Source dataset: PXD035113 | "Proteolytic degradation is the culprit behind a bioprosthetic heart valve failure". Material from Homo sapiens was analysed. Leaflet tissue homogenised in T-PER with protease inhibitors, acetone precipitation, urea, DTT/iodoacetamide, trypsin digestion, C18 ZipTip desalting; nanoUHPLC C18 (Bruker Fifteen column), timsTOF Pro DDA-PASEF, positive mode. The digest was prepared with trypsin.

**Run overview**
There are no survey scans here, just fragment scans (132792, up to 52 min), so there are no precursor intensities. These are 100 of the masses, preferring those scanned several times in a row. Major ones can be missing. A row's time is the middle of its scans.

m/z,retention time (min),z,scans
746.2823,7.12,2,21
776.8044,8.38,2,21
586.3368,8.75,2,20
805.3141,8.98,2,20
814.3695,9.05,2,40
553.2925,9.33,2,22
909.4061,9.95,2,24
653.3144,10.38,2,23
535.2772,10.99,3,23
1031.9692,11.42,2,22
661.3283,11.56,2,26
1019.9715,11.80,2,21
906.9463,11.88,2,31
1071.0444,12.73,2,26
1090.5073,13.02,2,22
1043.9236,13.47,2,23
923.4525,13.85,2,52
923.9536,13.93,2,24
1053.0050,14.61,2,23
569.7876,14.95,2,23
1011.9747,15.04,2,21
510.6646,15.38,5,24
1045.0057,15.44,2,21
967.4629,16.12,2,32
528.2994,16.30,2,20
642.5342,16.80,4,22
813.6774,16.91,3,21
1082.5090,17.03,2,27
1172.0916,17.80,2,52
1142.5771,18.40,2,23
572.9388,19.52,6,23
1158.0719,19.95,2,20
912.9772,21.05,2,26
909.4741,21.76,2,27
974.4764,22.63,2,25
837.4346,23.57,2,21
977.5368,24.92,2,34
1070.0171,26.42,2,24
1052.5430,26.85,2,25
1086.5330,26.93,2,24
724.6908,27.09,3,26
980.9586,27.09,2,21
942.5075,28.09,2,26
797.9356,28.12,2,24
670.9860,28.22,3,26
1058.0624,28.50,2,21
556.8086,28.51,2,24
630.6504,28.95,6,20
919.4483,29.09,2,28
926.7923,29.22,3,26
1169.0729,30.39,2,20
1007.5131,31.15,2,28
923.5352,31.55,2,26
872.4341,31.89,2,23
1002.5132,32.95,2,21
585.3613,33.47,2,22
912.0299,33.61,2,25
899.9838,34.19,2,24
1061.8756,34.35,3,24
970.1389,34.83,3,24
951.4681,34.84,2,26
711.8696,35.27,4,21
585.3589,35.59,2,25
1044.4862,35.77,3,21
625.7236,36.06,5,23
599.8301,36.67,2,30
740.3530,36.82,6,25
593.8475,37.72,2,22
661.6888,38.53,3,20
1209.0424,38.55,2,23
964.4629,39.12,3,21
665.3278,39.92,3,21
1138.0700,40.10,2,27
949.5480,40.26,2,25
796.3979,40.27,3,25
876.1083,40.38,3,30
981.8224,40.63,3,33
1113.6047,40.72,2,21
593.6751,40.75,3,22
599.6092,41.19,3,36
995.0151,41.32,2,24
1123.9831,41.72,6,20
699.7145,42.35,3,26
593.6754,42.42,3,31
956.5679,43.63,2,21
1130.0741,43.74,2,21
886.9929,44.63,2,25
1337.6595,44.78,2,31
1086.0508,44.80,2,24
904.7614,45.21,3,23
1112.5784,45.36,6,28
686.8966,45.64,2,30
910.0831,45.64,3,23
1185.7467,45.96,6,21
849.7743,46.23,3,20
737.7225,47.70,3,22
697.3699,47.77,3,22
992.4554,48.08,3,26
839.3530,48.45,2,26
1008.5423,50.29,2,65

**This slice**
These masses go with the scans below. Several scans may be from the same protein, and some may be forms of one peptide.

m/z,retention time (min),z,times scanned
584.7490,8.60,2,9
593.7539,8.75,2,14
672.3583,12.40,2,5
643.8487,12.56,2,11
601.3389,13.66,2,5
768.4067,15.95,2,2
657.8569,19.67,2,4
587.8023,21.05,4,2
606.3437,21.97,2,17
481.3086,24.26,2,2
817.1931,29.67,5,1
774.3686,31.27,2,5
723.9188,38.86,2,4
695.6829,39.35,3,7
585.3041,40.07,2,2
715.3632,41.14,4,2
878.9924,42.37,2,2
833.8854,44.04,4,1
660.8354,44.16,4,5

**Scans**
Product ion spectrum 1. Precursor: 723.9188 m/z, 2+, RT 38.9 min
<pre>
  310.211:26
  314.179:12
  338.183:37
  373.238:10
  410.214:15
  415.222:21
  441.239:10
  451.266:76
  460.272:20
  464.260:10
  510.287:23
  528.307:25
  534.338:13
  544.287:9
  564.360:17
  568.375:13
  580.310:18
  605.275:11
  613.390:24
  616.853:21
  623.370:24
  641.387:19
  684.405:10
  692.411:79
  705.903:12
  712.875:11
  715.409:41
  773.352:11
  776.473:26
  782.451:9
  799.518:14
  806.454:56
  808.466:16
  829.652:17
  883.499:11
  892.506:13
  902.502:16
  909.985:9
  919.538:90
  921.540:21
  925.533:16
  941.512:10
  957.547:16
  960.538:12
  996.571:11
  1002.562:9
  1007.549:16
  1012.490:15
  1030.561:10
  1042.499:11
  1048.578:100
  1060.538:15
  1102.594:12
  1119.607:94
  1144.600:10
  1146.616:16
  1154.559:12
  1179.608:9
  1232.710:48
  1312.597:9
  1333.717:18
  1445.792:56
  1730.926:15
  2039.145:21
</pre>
Labelled peaks: {"y(2)": 338.183, "y(3)": 451.266, "y(4)": 564.360, "y(5)": 692.411, "y(6)": 806.454, "y(7)": 919.538, "y(7)++": 460.272, "y(8)": 1048.578, "y(9)": 1119.607, "y(10)": 1232.710, "y(10)++": 616.853, "b(5)": 528.307, "b(6)": 641.387, "b(8)": 883.499, "b(9)": 996.571, "y(7)-NH3": 902.502, "y(8)-H2O": 1030.561, "y(9)-NH3": 1102.594, "b(3)-H2O": 310.211, "b(5)-H2O": 510.287, "b(6)-H2O": 623.370, "a(6)": 613.390, "precursor-NH3++": 715.409, "internal TLAE": 415.222}
What it could be:
* LTLAELNQILYR 99%
Protein: Glycogen debranching enzyme (AGL, P35573)

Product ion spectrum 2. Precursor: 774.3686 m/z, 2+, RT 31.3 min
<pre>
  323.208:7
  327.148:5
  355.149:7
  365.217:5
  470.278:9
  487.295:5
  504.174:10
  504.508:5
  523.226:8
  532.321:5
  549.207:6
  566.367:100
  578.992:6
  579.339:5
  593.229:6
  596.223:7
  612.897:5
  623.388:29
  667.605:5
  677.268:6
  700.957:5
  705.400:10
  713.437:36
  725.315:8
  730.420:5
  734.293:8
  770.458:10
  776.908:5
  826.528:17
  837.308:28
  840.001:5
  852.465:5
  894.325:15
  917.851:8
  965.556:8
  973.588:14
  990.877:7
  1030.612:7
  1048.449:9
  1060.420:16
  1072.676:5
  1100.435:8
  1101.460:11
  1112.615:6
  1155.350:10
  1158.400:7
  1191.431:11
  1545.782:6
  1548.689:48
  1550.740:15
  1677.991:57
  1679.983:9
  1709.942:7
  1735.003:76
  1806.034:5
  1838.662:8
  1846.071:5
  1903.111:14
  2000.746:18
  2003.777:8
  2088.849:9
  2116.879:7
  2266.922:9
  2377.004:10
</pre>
Labelled peaks: -
What it could be: none found

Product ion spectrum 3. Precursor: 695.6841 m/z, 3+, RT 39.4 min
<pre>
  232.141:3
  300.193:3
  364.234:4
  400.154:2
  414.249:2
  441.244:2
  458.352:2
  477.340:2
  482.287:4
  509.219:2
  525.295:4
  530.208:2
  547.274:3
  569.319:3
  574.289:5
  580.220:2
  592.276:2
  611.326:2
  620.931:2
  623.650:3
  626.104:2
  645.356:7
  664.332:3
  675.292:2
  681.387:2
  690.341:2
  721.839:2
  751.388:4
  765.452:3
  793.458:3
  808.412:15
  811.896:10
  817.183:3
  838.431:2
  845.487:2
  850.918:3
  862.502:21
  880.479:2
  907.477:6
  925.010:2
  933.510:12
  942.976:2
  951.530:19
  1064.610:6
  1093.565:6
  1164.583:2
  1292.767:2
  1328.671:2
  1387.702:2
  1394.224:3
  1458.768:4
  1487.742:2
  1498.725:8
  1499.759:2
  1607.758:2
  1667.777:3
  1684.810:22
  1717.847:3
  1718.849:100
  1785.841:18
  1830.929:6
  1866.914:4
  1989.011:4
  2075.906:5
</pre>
Labelled peaks: {"y(2)": 232.141, "y(4)": 482.287, "y(5)": 645.356, "y(6)": 808.412, "y(7)": 907.477, "y(8)": 1093.565, "y(8)++": 547.274, "y(9)": 1164.583, "y(10)++": 664.332, "y(12)": 1498.725, "y(13)": 1684.810, "y(14)": 1785.841, "y(15)++": 942.976, "b(3)": 300.193, "y(9)-NH3++": 574.289, "y(13)-NH3": 1667.777, "y(15)-H2O": 1866.914, "b(5)-H2O": 569.319}
What it could be:
* SLVTWGNYAWVYYHLGR 99%
Protein: Interferon-induced protein with tetratricopeptide repeats 3 (IFIT3, O14879)
Another precursor seems to contribute: IHLISTQSAIPYALRVELEDWNGR (4+), giving b(3) 364.234, b(7) 793.458, b(9) 951.530, b(10) 1064.610, y(17) 1989.011

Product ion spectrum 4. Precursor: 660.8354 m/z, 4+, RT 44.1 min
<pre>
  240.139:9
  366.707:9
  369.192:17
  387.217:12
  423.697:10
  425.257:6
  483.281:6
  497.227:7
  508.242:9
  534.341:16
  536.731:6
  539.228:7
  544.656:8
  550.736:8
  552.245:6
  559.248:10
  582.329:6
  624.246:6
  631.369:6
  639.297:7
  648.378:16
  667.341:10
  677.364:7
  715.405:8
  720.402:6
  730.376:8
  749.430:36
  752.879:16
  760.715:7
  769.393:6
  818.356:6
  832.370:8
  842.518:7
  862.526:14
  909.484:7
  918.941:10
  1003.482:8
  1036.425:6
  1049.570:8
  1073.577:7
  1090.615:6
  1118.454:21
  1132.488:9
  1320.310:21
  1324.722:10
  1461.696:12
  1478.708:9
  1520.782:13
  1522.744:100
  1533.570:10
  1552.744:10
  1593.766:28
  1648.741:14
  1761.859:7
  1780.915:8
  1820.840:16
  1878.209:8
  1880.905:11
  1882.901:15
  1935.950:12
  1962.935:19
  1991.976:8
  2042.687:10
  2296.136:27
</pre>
Labelled peaks: -
What it could be: no peptide assigned

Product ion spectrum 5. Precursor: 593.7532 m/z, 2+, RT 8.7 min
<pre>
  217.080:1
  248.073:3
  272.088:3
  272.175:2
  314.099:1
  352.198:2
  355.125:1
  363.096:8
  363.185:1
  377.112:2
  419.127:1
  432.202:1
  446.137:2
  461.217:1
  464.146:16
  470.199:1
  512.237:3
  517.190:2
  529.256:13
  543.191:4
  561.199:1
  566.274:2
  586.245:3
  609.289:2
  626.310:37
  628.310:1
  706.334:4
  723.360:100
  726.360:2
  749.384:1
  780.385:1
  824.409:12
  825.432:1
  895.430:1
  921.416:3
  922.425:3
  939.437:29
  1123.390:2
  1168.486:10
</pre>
Labelled peaks: {"y(2)": 272.175, "y(3)": 432.202, "y(4)": 529.256, "y(5)": 626.310, "y(6)": 723.360, "y(7)": 824.409, "y(8)": 939.437, "b(2)": 248.073, "b(3)": 363.096, "b(4)": 464.146, "b(5)": 561.199, "y(5)-NH3": 609.289, "y(6)-NH3": 706.334, "y(8)-H2O++": 461.217, "b(4)-H2O": 446.137, "b(5)-H2O": 543.191, "internal DT": 217.080, "internal C[+57.0215]DT": 377.112}
What it could be:
* SC[+57.0215]DTPPPC[+57.0215]PR 99%
Protein: Immunoglobulin heavy constant gamma 3 (IGHG3, P01860)

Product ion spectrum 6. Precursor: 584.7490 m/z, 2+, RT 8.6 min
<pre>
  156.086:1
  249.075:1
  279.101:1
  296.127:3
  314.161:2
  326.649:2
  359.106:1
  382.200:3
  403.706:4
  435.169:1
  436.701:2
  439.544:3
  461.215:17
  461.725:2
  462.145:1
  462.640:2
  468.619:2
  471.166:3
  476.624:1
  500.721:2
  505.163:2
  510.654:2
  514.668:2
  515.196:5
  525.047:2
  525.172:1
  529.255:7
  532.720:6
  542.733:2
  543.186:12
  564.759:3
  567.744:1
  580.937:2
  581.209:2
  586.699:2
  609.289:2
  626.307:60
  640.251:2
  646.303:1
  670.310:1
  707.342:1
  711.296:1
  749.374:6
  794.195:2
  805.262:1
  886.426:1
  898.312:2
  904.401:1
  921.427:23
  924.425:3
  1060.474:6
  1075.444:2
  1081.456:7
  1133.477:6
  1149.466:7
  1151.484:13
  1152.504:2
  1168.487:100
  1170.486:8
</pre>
Labelled peaks: -
What it could be: not identified

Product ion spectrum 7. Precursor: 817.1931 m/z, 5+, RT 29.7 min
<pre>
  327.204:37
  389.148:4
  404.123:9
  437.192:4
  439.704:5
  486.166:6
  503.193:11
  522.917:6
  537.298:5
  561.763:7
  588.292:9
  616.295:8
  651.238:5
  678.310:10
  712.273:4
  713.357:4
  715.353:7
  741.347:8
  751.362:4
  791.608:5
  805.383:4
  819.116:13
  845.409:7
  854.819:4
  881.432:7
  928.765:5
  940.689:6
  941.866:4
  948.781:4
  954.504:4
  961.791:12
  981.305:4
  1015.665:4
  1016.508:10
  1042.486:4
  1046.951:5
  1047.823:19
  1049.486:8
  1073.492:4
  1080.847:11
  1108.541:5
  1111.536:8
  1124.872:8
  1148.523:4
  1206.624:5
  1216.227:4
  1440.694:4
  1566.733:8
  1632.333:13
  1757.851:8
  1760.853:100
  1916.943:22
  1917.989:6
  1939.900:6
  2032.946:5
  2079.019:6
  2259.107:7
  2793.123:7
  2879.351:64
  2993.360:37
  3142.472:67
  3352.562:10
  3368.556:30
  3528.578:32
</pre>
Labelled peaks: {"y(6)": 741.347, "y(7)++": 439.704, "y(9)++": 561.763, "y(12)++": 715.353, "y(13)": 1566.733, "y(13)+++": 522.917, "y(15)": 1760.853, "y(17)": 1916.943, "y(26)": 2993.360, "y(29)": 3368.556, "y(30)": 3528.578, "b(3)": 327.204, "b(5)-NH3": 537.298, "internal C[+57.0215]EV": 389.148, "internal NC[+57.0215]E": 404.123, "internal NC[+57.0215]EV": 503.193}
What it could be:
* NLVINC[+57.0215]EVFDPQEHENINGVPPHLGHPFHWGGHER 90%
Protein: Histidine-rich glycoprotein (HRG, P04196)

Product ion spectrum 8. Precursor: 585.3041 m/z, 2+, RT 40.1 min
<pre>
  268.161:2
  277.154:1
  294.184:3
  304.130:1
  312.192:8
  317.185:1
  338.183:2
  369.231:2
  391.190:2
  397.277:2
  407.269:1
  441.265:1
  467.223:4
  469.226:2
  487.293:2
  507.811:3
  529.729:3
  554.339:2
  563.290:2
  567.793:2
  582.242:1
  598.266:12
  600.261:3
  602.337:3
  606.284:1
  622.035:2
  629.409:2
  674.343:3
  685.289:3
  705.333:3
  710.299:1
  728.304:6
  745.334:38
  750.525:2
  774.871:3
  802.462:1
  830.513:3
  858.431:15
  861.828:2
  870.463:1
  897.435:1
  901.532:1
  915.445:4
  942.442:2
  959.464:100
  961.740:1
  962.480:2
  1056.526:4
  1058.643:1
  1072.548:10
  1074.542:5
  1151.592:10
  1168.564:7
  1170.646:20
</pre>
Labelled peaks: {"y(2)": 338.183, "y(3)": 467.223, "y(4)": 598.266, "y(5)": 745.334, "y(7)": 959.464, "y(8)": 1072.548, "b(3)": 312.192, "y(5)-NH3": 728.304, "y(7)-NH3": 942.442, "b(3)-H2O": 294.184, "b(4)-H2O": 407.269, "b(5)-H2O": 554.339}
What it could be:
* PITIFMEYR 99%
Protein: Integrin alpha-V (ITGAV, P06756)

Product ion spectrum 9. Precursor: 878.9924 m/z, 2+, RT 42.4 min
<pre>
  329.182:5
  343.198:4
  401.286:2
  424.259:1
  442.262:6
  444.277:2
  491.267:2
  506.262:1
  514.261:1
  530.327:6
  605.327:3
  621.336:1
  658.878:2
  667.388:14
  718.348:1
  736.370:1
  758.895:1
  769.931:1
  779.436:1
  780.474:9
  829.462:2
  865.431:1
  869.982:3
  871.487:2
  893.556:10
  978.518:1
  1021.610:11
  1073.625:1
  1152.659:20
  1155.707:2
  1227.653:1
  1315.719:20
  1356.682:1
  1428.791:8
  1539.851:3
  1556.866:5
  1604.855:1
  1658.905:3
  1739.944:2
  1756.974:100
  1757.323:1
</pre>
Labelled peaks: {"y(3)": 401.286, "y(4)": 530.327, "y(5)": 667.388, "y(6)": 780.474, "y(7)": 893.556, "y(8)": 1021.610, "y(9)": 1152.659, "y(10)": 1315.719, "y(11)": 1428.791, "y(12)": 1556.866, "y(13)++": 829.462, "b(3)": 329.182, "b(4)": 442.262, "b(5)": 605.327, "b(6)": 736.370, "b(10)": 1227.653, "b(11)": 1356.682, "y(12)-NH3": 1539.851, "y(12)-H2O++": 769.931, "b(4)-H2O": 424.259, "b(6)-H2O": 718.348, "precursor-H2O++": 869.982, "precursor": 1756.974, "internal TQL": 343.198, "internal TQLY": 506.262}
What it could be:
* VTQLYMQLLHEIIR 99%
Protein: Angiopoietin-related protein 1 (ANGPTL1, O95841) (or a close relative)

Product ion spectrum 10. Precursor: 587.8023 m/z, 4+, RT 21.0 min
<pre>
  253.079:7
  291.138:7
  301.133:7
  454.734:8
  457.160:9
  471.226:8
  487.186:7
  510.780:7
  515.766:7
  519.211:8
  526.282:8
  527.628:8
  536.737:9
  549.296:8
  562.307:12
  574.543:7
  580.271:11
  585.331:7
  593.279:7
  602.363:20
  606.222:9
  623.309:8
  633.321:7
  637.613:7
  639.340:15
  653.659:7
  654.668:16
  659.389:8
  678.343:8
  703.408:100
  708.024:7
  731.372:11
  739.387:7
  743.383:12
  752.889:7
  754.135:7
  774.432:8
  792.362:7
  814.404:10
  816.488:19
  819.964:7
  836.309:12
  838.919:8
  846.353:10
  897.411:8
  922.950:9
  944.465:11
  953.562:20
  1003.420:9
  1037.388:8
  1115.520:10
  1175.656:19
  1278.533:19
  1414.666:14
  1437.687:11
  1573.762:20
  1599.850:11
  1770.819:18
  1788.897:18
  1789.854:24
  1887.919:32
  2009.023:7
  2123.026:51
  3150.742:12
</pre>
Labelled peaks: {"y(6)": 602.363, "y(7)": 703.408, "y(8)": 816.488, "y(9)": 953.562, "y(14)": 1573.762, "y(17)": 1887.919, "y(17)++": 944.465, "y(18)+++": 653.659, "y(6)-NH3": 585.331, "y(10)-NH3++": 526.282, "b(14)-H2O++": 814.404}
What it could be:
* LLYAVNTHC[+57.0215]HADHITGSGLLR 90%
Protein: Persulfide dioxygenase ETHE1, mitochondrial (ETHE1, O95571)

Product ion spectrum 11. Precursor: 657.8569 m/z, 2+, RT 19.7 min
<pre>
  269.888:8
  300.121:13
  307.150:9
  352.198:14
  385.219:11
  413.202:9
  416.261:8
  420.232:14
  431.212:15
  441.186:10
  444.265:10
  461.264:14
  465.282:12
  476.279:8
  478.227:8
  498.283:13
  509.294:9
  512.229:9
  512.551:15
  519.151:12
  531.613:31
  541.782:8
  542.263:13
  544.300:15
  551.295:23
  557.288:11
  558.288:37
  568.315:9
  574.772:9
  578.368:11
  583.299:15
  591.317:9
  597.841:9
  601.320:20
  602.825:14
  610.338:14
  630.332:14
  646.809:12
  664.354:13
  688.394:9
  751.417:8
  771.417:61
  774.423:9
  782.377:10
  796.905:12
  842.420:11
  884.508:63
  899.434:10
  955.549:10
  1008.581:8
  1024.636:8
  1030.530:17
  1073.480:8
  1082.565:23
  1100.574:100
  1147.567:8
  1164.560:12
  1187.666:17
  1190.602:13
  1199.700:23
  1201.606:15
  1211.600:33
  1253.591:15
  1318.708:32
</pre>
Labelled peaks: {"y(3)": 420.232, "y(4)": 557.288, "y(6)": 771.417, "y(7)": 884.508, "y(9)": 1100.574, "y(10)": 1201.606, "y(10)++": 601.320, "b(4)": 431.212, "b(5)": 544.300, "b(9)": 1008.581, "y(9)-H2O": 1082.565, "y(9)-H2O++": 541.782, "b(4)-H2O": 413.202, "internal ITH": 352.198, "internal LITH": 465.282, "internal THIC[+57.0215]": 512.229}
What it could be:
* LTSELITHIC[+57.0215]K 99%
Protein: Interferon-induced GTP-binding protein Mx1 (MX1, P20591)

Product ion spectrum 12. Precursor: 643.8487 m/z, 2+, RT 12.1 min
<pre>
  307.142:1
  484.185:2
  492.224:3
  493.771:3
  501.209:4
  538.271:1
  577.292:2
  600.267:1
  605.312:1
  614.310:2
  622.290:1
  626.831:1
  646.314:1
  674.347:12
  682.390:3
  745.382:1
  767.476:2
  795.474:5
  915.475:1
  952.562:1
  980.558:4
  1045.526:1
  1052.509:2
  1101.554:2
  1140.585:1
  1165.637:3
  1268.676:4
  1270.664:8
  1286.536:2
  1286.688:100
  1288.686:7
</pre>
Labelled peaks: {"y(2)": 307.142, "y(4)": 492.224, "y(5)": 605.312, "b(6)": 682.390, "b(7)": 795.474, "b(9)": 980.558, "b(10)": 1140.585, "a(7)": 767.476, "a(9)": 952.562, "precursor": 1286.688}
What it could be:
* RPSEIVIGQC[+57.0215]K 90%
Protein: Histidine-rich glycoprotein (HRG, P04196)

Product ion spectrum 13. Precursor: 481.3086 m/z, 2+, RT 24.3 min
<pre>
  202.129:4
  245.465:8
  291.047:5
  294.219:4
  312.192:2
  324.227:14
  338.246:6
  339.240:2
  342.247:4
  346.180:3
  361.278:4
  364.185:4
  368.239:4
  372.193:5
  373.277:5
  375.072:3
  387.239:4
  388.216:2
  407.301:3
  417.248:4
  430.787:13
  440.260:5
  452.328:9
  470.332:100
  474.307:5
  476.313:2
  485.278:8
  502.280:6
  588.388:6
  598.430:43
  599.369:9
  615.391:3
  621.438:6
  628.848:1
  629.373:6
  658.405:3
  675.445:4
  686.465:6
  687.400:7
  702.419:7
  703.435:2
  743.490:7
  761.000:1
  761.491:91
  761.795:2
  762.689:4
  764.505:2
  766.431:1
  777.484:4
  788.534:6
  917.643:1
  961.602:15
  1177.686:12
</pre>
Labelled peaks: {"y(3)": 373.277, "y(4)": 470.332, "y(5)": 598.430, "y(6)": 761.491, "y(7)++": 430.787, "b(3)": 364.185, "b(6)": 702.419, "b(3)-H2O": 346.180, "precursor": 961.602, "internal PII": 324.227, "internal KPI": 339.240}
What it could be:
* TVYKPIIK 99%
Protein: Isoform 2 of Periostin (POSTN, Q15063-2)

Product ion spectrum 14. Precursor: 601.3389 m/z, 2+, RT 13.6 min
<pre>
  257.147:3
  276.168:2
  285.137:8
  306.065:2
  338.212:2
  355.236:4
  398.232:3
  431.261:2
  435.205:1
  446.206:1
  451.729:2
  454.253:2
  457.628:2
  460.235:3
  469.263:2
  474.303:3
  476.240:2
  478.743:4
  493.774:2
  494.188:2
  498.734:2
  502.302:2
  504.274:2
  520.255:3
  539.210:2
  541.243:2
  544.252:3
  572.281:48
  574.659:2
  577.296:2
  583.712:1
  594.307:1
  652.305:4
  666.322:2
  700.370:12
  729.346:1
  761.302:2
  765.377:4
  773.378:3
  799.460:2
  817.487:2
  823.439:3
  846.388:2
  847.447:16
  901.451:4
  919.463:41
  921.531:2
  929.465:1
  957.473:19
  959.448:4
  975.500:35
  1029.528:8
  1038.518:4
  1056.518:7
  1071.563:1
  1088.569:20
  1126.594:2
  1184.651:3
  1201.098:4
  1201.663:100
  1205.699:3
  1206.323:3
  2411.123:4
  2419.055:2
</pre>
Labelled peaks: {"y(5)": 572.281, "y(6)": 700.370, "y(7)": 847.447, "y(8)": 975.500, "y(9)": 1088.569, "b(3)": 355.236, "b(4)": 502.302, "y(8)-H2O": 957.473, "y(9)-NH3": 1071.563, "b(3)-NH3": 338.212, "precursor": 1201.663}
What it could be:
* IIQFKPGQDR 99%
Protein: Glucosamine-6-phosphate deaminase 2 (GNPDA2, Q8TDQ7)

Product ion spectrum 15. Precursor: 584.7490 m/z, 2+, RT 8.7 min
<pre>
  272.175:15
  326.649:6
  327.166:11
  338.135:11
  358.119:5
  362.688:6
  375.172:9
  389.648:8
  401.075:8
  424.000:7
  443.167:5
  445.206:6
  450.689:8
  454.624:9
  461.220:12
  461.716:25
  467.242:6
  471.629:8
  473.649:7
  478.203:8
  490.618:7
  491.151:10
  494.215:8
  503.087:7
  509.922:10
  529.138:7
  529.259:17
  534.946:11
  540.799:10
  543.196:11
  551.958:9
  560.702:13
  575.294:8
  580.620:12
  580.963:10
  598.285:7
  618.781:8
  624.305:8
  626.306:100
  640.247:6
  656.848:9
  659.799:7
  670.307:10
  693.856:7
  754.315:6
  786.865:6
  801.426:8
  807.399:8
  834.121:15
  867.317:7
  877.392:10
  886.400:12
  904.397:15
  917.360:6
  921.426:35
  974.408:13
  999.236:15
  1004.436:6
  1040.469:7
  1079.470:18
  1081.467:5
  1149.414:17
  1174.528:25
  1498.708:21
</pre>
Labelled peaks: {"y(2)": 272.175, "y(4)": 529.259, "y(5)": 626.306, "y(8)": 921.426, "y(8)++": 461.220, "y(9)": 1081.467, "b(5)": 543.196, "b(6)": 640.247, "y(8)-NH3": 904.397}
What it could be:
* SC[+57.0215]DT[-18.0106]PPPC[+57.0215]PR 50%
* SC[+57.0215]D[-18.0106]TPPPC[+57.0215]PR 40%
These differ only in where the modification sits.
Protein: Immunoglobulin heavy constant gamma 3 (IGHG3, P01860)

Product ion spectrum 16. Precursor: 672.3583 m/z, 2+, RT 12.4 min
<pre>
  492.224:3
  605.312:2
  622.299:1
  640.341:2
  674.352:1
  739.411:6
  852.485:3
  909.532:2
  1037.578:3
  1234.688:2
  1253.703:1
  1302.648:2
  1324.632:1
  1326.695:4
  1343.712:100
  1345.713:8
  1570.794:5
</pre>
Labelled peaks: {"y(4)": 492.224, "y(5)": 605.312, "b(5)": 640.341, "b(6)": 739.411, "b(7)": 852.485, "b(9)": 1037.578, "precursor": 1343.712}
What it could be:
* [+57.0215]-RPSEIVIGQC[+57.0215]K 20%
* RPSE[+57.0215]IVIGQC[+57.0215]K 10%
* another sequence or form 70%
These differ only in where the modification sits.
Protein: Histidine-rich glycoprotein (HRG, P04196), if the peptide is right

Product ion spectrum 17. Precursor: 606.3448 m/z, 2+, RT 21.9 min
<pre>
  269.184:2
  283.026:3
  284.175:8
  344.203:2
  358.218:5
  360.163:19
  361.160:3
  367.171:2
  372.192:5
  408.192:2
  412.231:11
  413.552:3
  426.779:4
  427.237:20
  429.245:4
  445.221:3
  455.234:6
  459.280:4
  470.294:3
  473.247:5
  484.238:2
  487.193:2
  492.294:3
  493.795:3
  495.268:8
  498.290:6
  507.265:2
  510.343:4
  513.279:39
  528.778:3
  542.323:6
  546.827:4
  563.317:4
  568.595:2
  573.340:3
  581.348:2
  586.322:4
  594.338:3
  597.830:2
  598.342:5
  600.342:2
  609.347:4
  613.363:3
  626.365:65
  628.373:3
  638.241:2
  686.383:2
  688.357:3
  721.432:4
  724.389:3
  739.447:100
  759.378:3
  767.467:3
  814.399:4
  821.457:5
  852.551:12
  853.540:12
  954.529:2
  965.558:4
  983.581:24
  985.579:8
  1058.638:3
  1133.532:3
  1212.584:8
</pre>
Labelled peaks: {"y(2)": 284.175, "y(4)": 412.231, "y(5)": 513.279, "y(6)": 626.365, "y(7)": 739.447, "y(8)": 852.551, "y(8)++": 426.779, "y(9)": 983.581, "y(9)++": 492.294, "b(3)": 360.163, "b(4)": 473.247, "b(5)": 586.322, "y(5)-H2O": 495.268, "y(6)-NH3": 609.347, "y(7)-H2O": 721.432, "y(9)-H2O": 965.558, "b(4)-H2O": 455.234, "precursor-NH3++": 597.830, "internal VMI": 344.203, "internal MIL": 358.218}
What it could be:
* EVMILITGAHK 99%
Protein: Glucosamine-6-phosphate deaminase 2 (GNPDA2, Q8TDQ7) (or a close relative)

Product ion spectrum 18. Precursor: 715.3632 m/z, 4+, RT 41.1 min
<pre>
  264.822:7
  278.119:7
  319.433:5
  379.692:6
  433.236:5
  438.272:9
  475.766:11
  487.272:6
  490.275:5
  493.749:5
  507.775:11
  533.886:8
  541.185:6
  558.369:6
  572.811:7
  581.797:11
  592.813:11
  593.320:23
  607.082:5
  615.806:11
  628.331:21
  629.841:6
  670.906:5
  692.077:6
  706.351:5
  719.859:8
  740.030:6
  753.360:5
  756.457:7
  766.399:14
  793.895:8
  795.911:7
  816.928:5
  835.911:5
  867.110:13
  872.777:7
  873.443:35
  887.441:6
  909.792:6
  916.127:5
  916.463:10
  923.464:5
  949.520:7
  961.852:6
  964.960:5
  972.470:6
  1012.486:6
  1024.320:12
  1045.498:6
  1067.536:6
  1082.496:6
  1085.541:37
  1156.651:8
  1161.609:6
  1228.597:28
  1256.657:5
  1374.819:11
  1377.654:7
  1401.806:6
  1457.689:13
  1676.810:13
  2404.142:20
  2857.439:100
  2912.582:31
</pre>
Labelled peaks: {"y(3)": 438.272, "y(7)++": 475.766, "y(9)": 1228.597, "y(14)++": 887.441, "y(20)": 2404.142, "y(22)+++": 872.777, "b(10)": 1085.541, "b(11)++": 592.813, "b(12)++": 628.331, "b(14)++": 766.399, "b(18)++": 1012.486, "y(11)-H2O++": 719.859, "y(12)-NH3++": 793.895, "b(8)-H2O++": 433.236, "b(10)-H2O": 1067.536}
What it could be:
* LELVHHGPMAVAFEVYDDFLHYKK 90%
Protein: Dipeptidyl peptidase 1 (CTSC, P53634)

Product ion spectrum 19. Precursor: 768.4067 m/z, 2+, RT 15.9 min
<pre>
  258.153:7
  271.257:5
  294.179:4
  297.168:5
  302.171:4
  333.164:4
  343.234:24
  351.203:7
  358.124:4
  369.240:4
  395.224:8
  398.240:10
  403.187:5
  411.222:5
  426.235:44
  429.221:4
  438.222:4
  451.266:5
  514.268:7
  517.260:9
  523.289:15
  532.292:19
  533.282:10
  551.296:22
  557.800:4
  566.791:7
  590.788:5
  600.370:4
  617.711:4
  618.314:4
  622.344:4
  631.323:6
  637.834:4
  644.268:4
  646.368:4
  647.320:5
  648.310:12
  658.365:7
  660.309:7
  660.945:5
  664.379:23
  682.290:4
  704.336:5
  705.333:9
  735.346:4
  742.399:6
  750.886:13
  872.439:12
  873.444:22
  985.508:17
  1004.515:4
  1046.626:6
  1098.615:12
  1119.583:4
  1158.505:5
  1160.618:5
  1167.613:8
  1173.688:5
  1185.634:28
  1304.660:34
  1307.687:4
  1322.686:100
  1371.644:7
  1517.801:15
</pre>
Labelled peaks: {"y(2)": 294.179, "y(3)": 395.224, "y(4)": 532.292, "y(5)": 647.320, "y(7)": 872.439, "y(8)": 985.508, "y(9)": 1098.615, "y(10)": 1185.634, "y(11)": 1322.686, "b(5)": 551.296, "b(6)": 664.379, "b(9)": 1004.515, "y(4)-H2O": 514.268, "y(10)-H2O": 1167.613, "y(11)-H2O": 1304.660, "b(3)-H2O": 333.164, "b(5)-H2O": 533.282, "b(6)-H2O": 646.368, "internal HSIL": 451.266}
What it could be:
* NVHSILPQDHTFK 90%
Protein: MAM domain-containing protein 2 (MAMDC2, Q7Z304)

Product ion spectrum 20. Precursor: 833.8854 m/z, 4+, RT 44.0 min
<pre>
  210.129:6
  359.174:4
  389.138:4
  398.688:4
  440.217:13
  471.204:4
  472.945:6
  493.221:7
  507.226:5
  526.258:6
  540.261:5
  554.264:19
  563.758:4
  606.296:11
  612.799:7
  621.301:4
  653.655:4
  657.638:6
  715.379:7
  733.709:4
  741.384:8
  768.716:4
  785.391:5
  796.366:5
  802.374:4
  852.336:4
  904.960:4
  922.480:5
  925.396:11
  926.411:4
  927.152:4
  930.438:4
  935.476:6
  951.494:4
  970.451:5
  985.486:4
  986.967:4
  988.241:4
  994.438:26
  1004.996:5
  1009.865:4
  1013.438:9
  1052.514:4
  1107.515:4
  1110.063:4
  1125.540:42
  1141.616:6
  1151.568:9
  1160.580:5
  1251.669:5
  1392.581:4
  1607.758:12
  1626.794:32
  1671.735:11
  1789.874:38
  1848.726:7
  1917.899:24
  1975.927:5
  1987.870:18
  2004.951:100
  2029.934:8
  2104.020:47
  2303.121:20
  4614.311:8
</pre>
Labelled peaks: -
What it could be: not identified

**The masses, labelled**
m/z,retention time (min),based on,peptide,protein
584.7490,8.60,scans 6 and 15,SC[+57.0215]DT[-18.0106]PPPC[+57.0215]PR (site uncertain),IGHG3
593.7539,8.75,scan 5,SC[+57.0215]DTPPPC[+57.0215]PR,IGHG3
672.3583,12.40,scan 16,[+57.0215]-RPSEIVIGQC[+57.0215]K (only a guess),"HRG, if the peptide is right"
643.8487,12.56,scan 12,RPSEIVIGQC[+57.0215]K,HRG
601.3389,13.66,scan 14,IIQFKPGQDR,GNPDA2
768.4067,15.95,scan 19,NVHSILPQDHTFK,MAMDC2
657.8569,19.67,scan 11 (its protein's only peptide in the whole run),LTSELITHIC[+57.0215]K,MX1 (rests on one peptide)
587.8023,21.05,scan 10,LLYAVNTHC[+57.0215]HADHITGSGLLR,ETHE1
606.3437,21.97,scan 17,EVMILITGAHK,GNPDA2 (or a close relative)
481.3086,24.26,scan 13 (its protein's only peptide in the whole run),TVYKPIIK,POSTN (rests on one peptide)
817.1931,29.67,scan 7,NLVINC[+57.0215]EVFDPQEHENINGVPPHLGHPFHWGGHER,HRG
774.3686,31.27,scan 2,unassigned,-
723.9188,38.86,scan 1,LTLAELNQILYR,AGL
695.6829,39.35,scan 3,SLVTWGNYAWVYYHLGR,IFIT3
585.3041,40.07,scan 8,PITIFMEYR,ITGAV
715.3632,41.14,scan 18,LELVHHGPMAVAFEVYDDFLHYKK,CTSC
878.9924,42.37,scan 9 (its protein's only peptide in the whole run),VTQLYMQLLHEIIR,ANGPTL1 (or a close relative) (rests on one peptide)
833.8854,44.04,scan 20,unassigned,-
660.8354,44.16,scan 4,unassigned,-

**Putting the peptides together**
- Scans 7 and 12: 2 peptides of Histidine-rich glycoprotein (HRG, P04196). These scans cover residues 96-106 and 236-270 of its 525 residues. Scan 16 may belong here too.
- Scans 14 and 17: 2 peptides of Glucosamine-6-phosphate deaminase 2 (GNPDA2, Q8TDQ7). These scans cover residues 24-33 and 198-208 of its 276 residues. 1 of the peptides could also come from a close relative.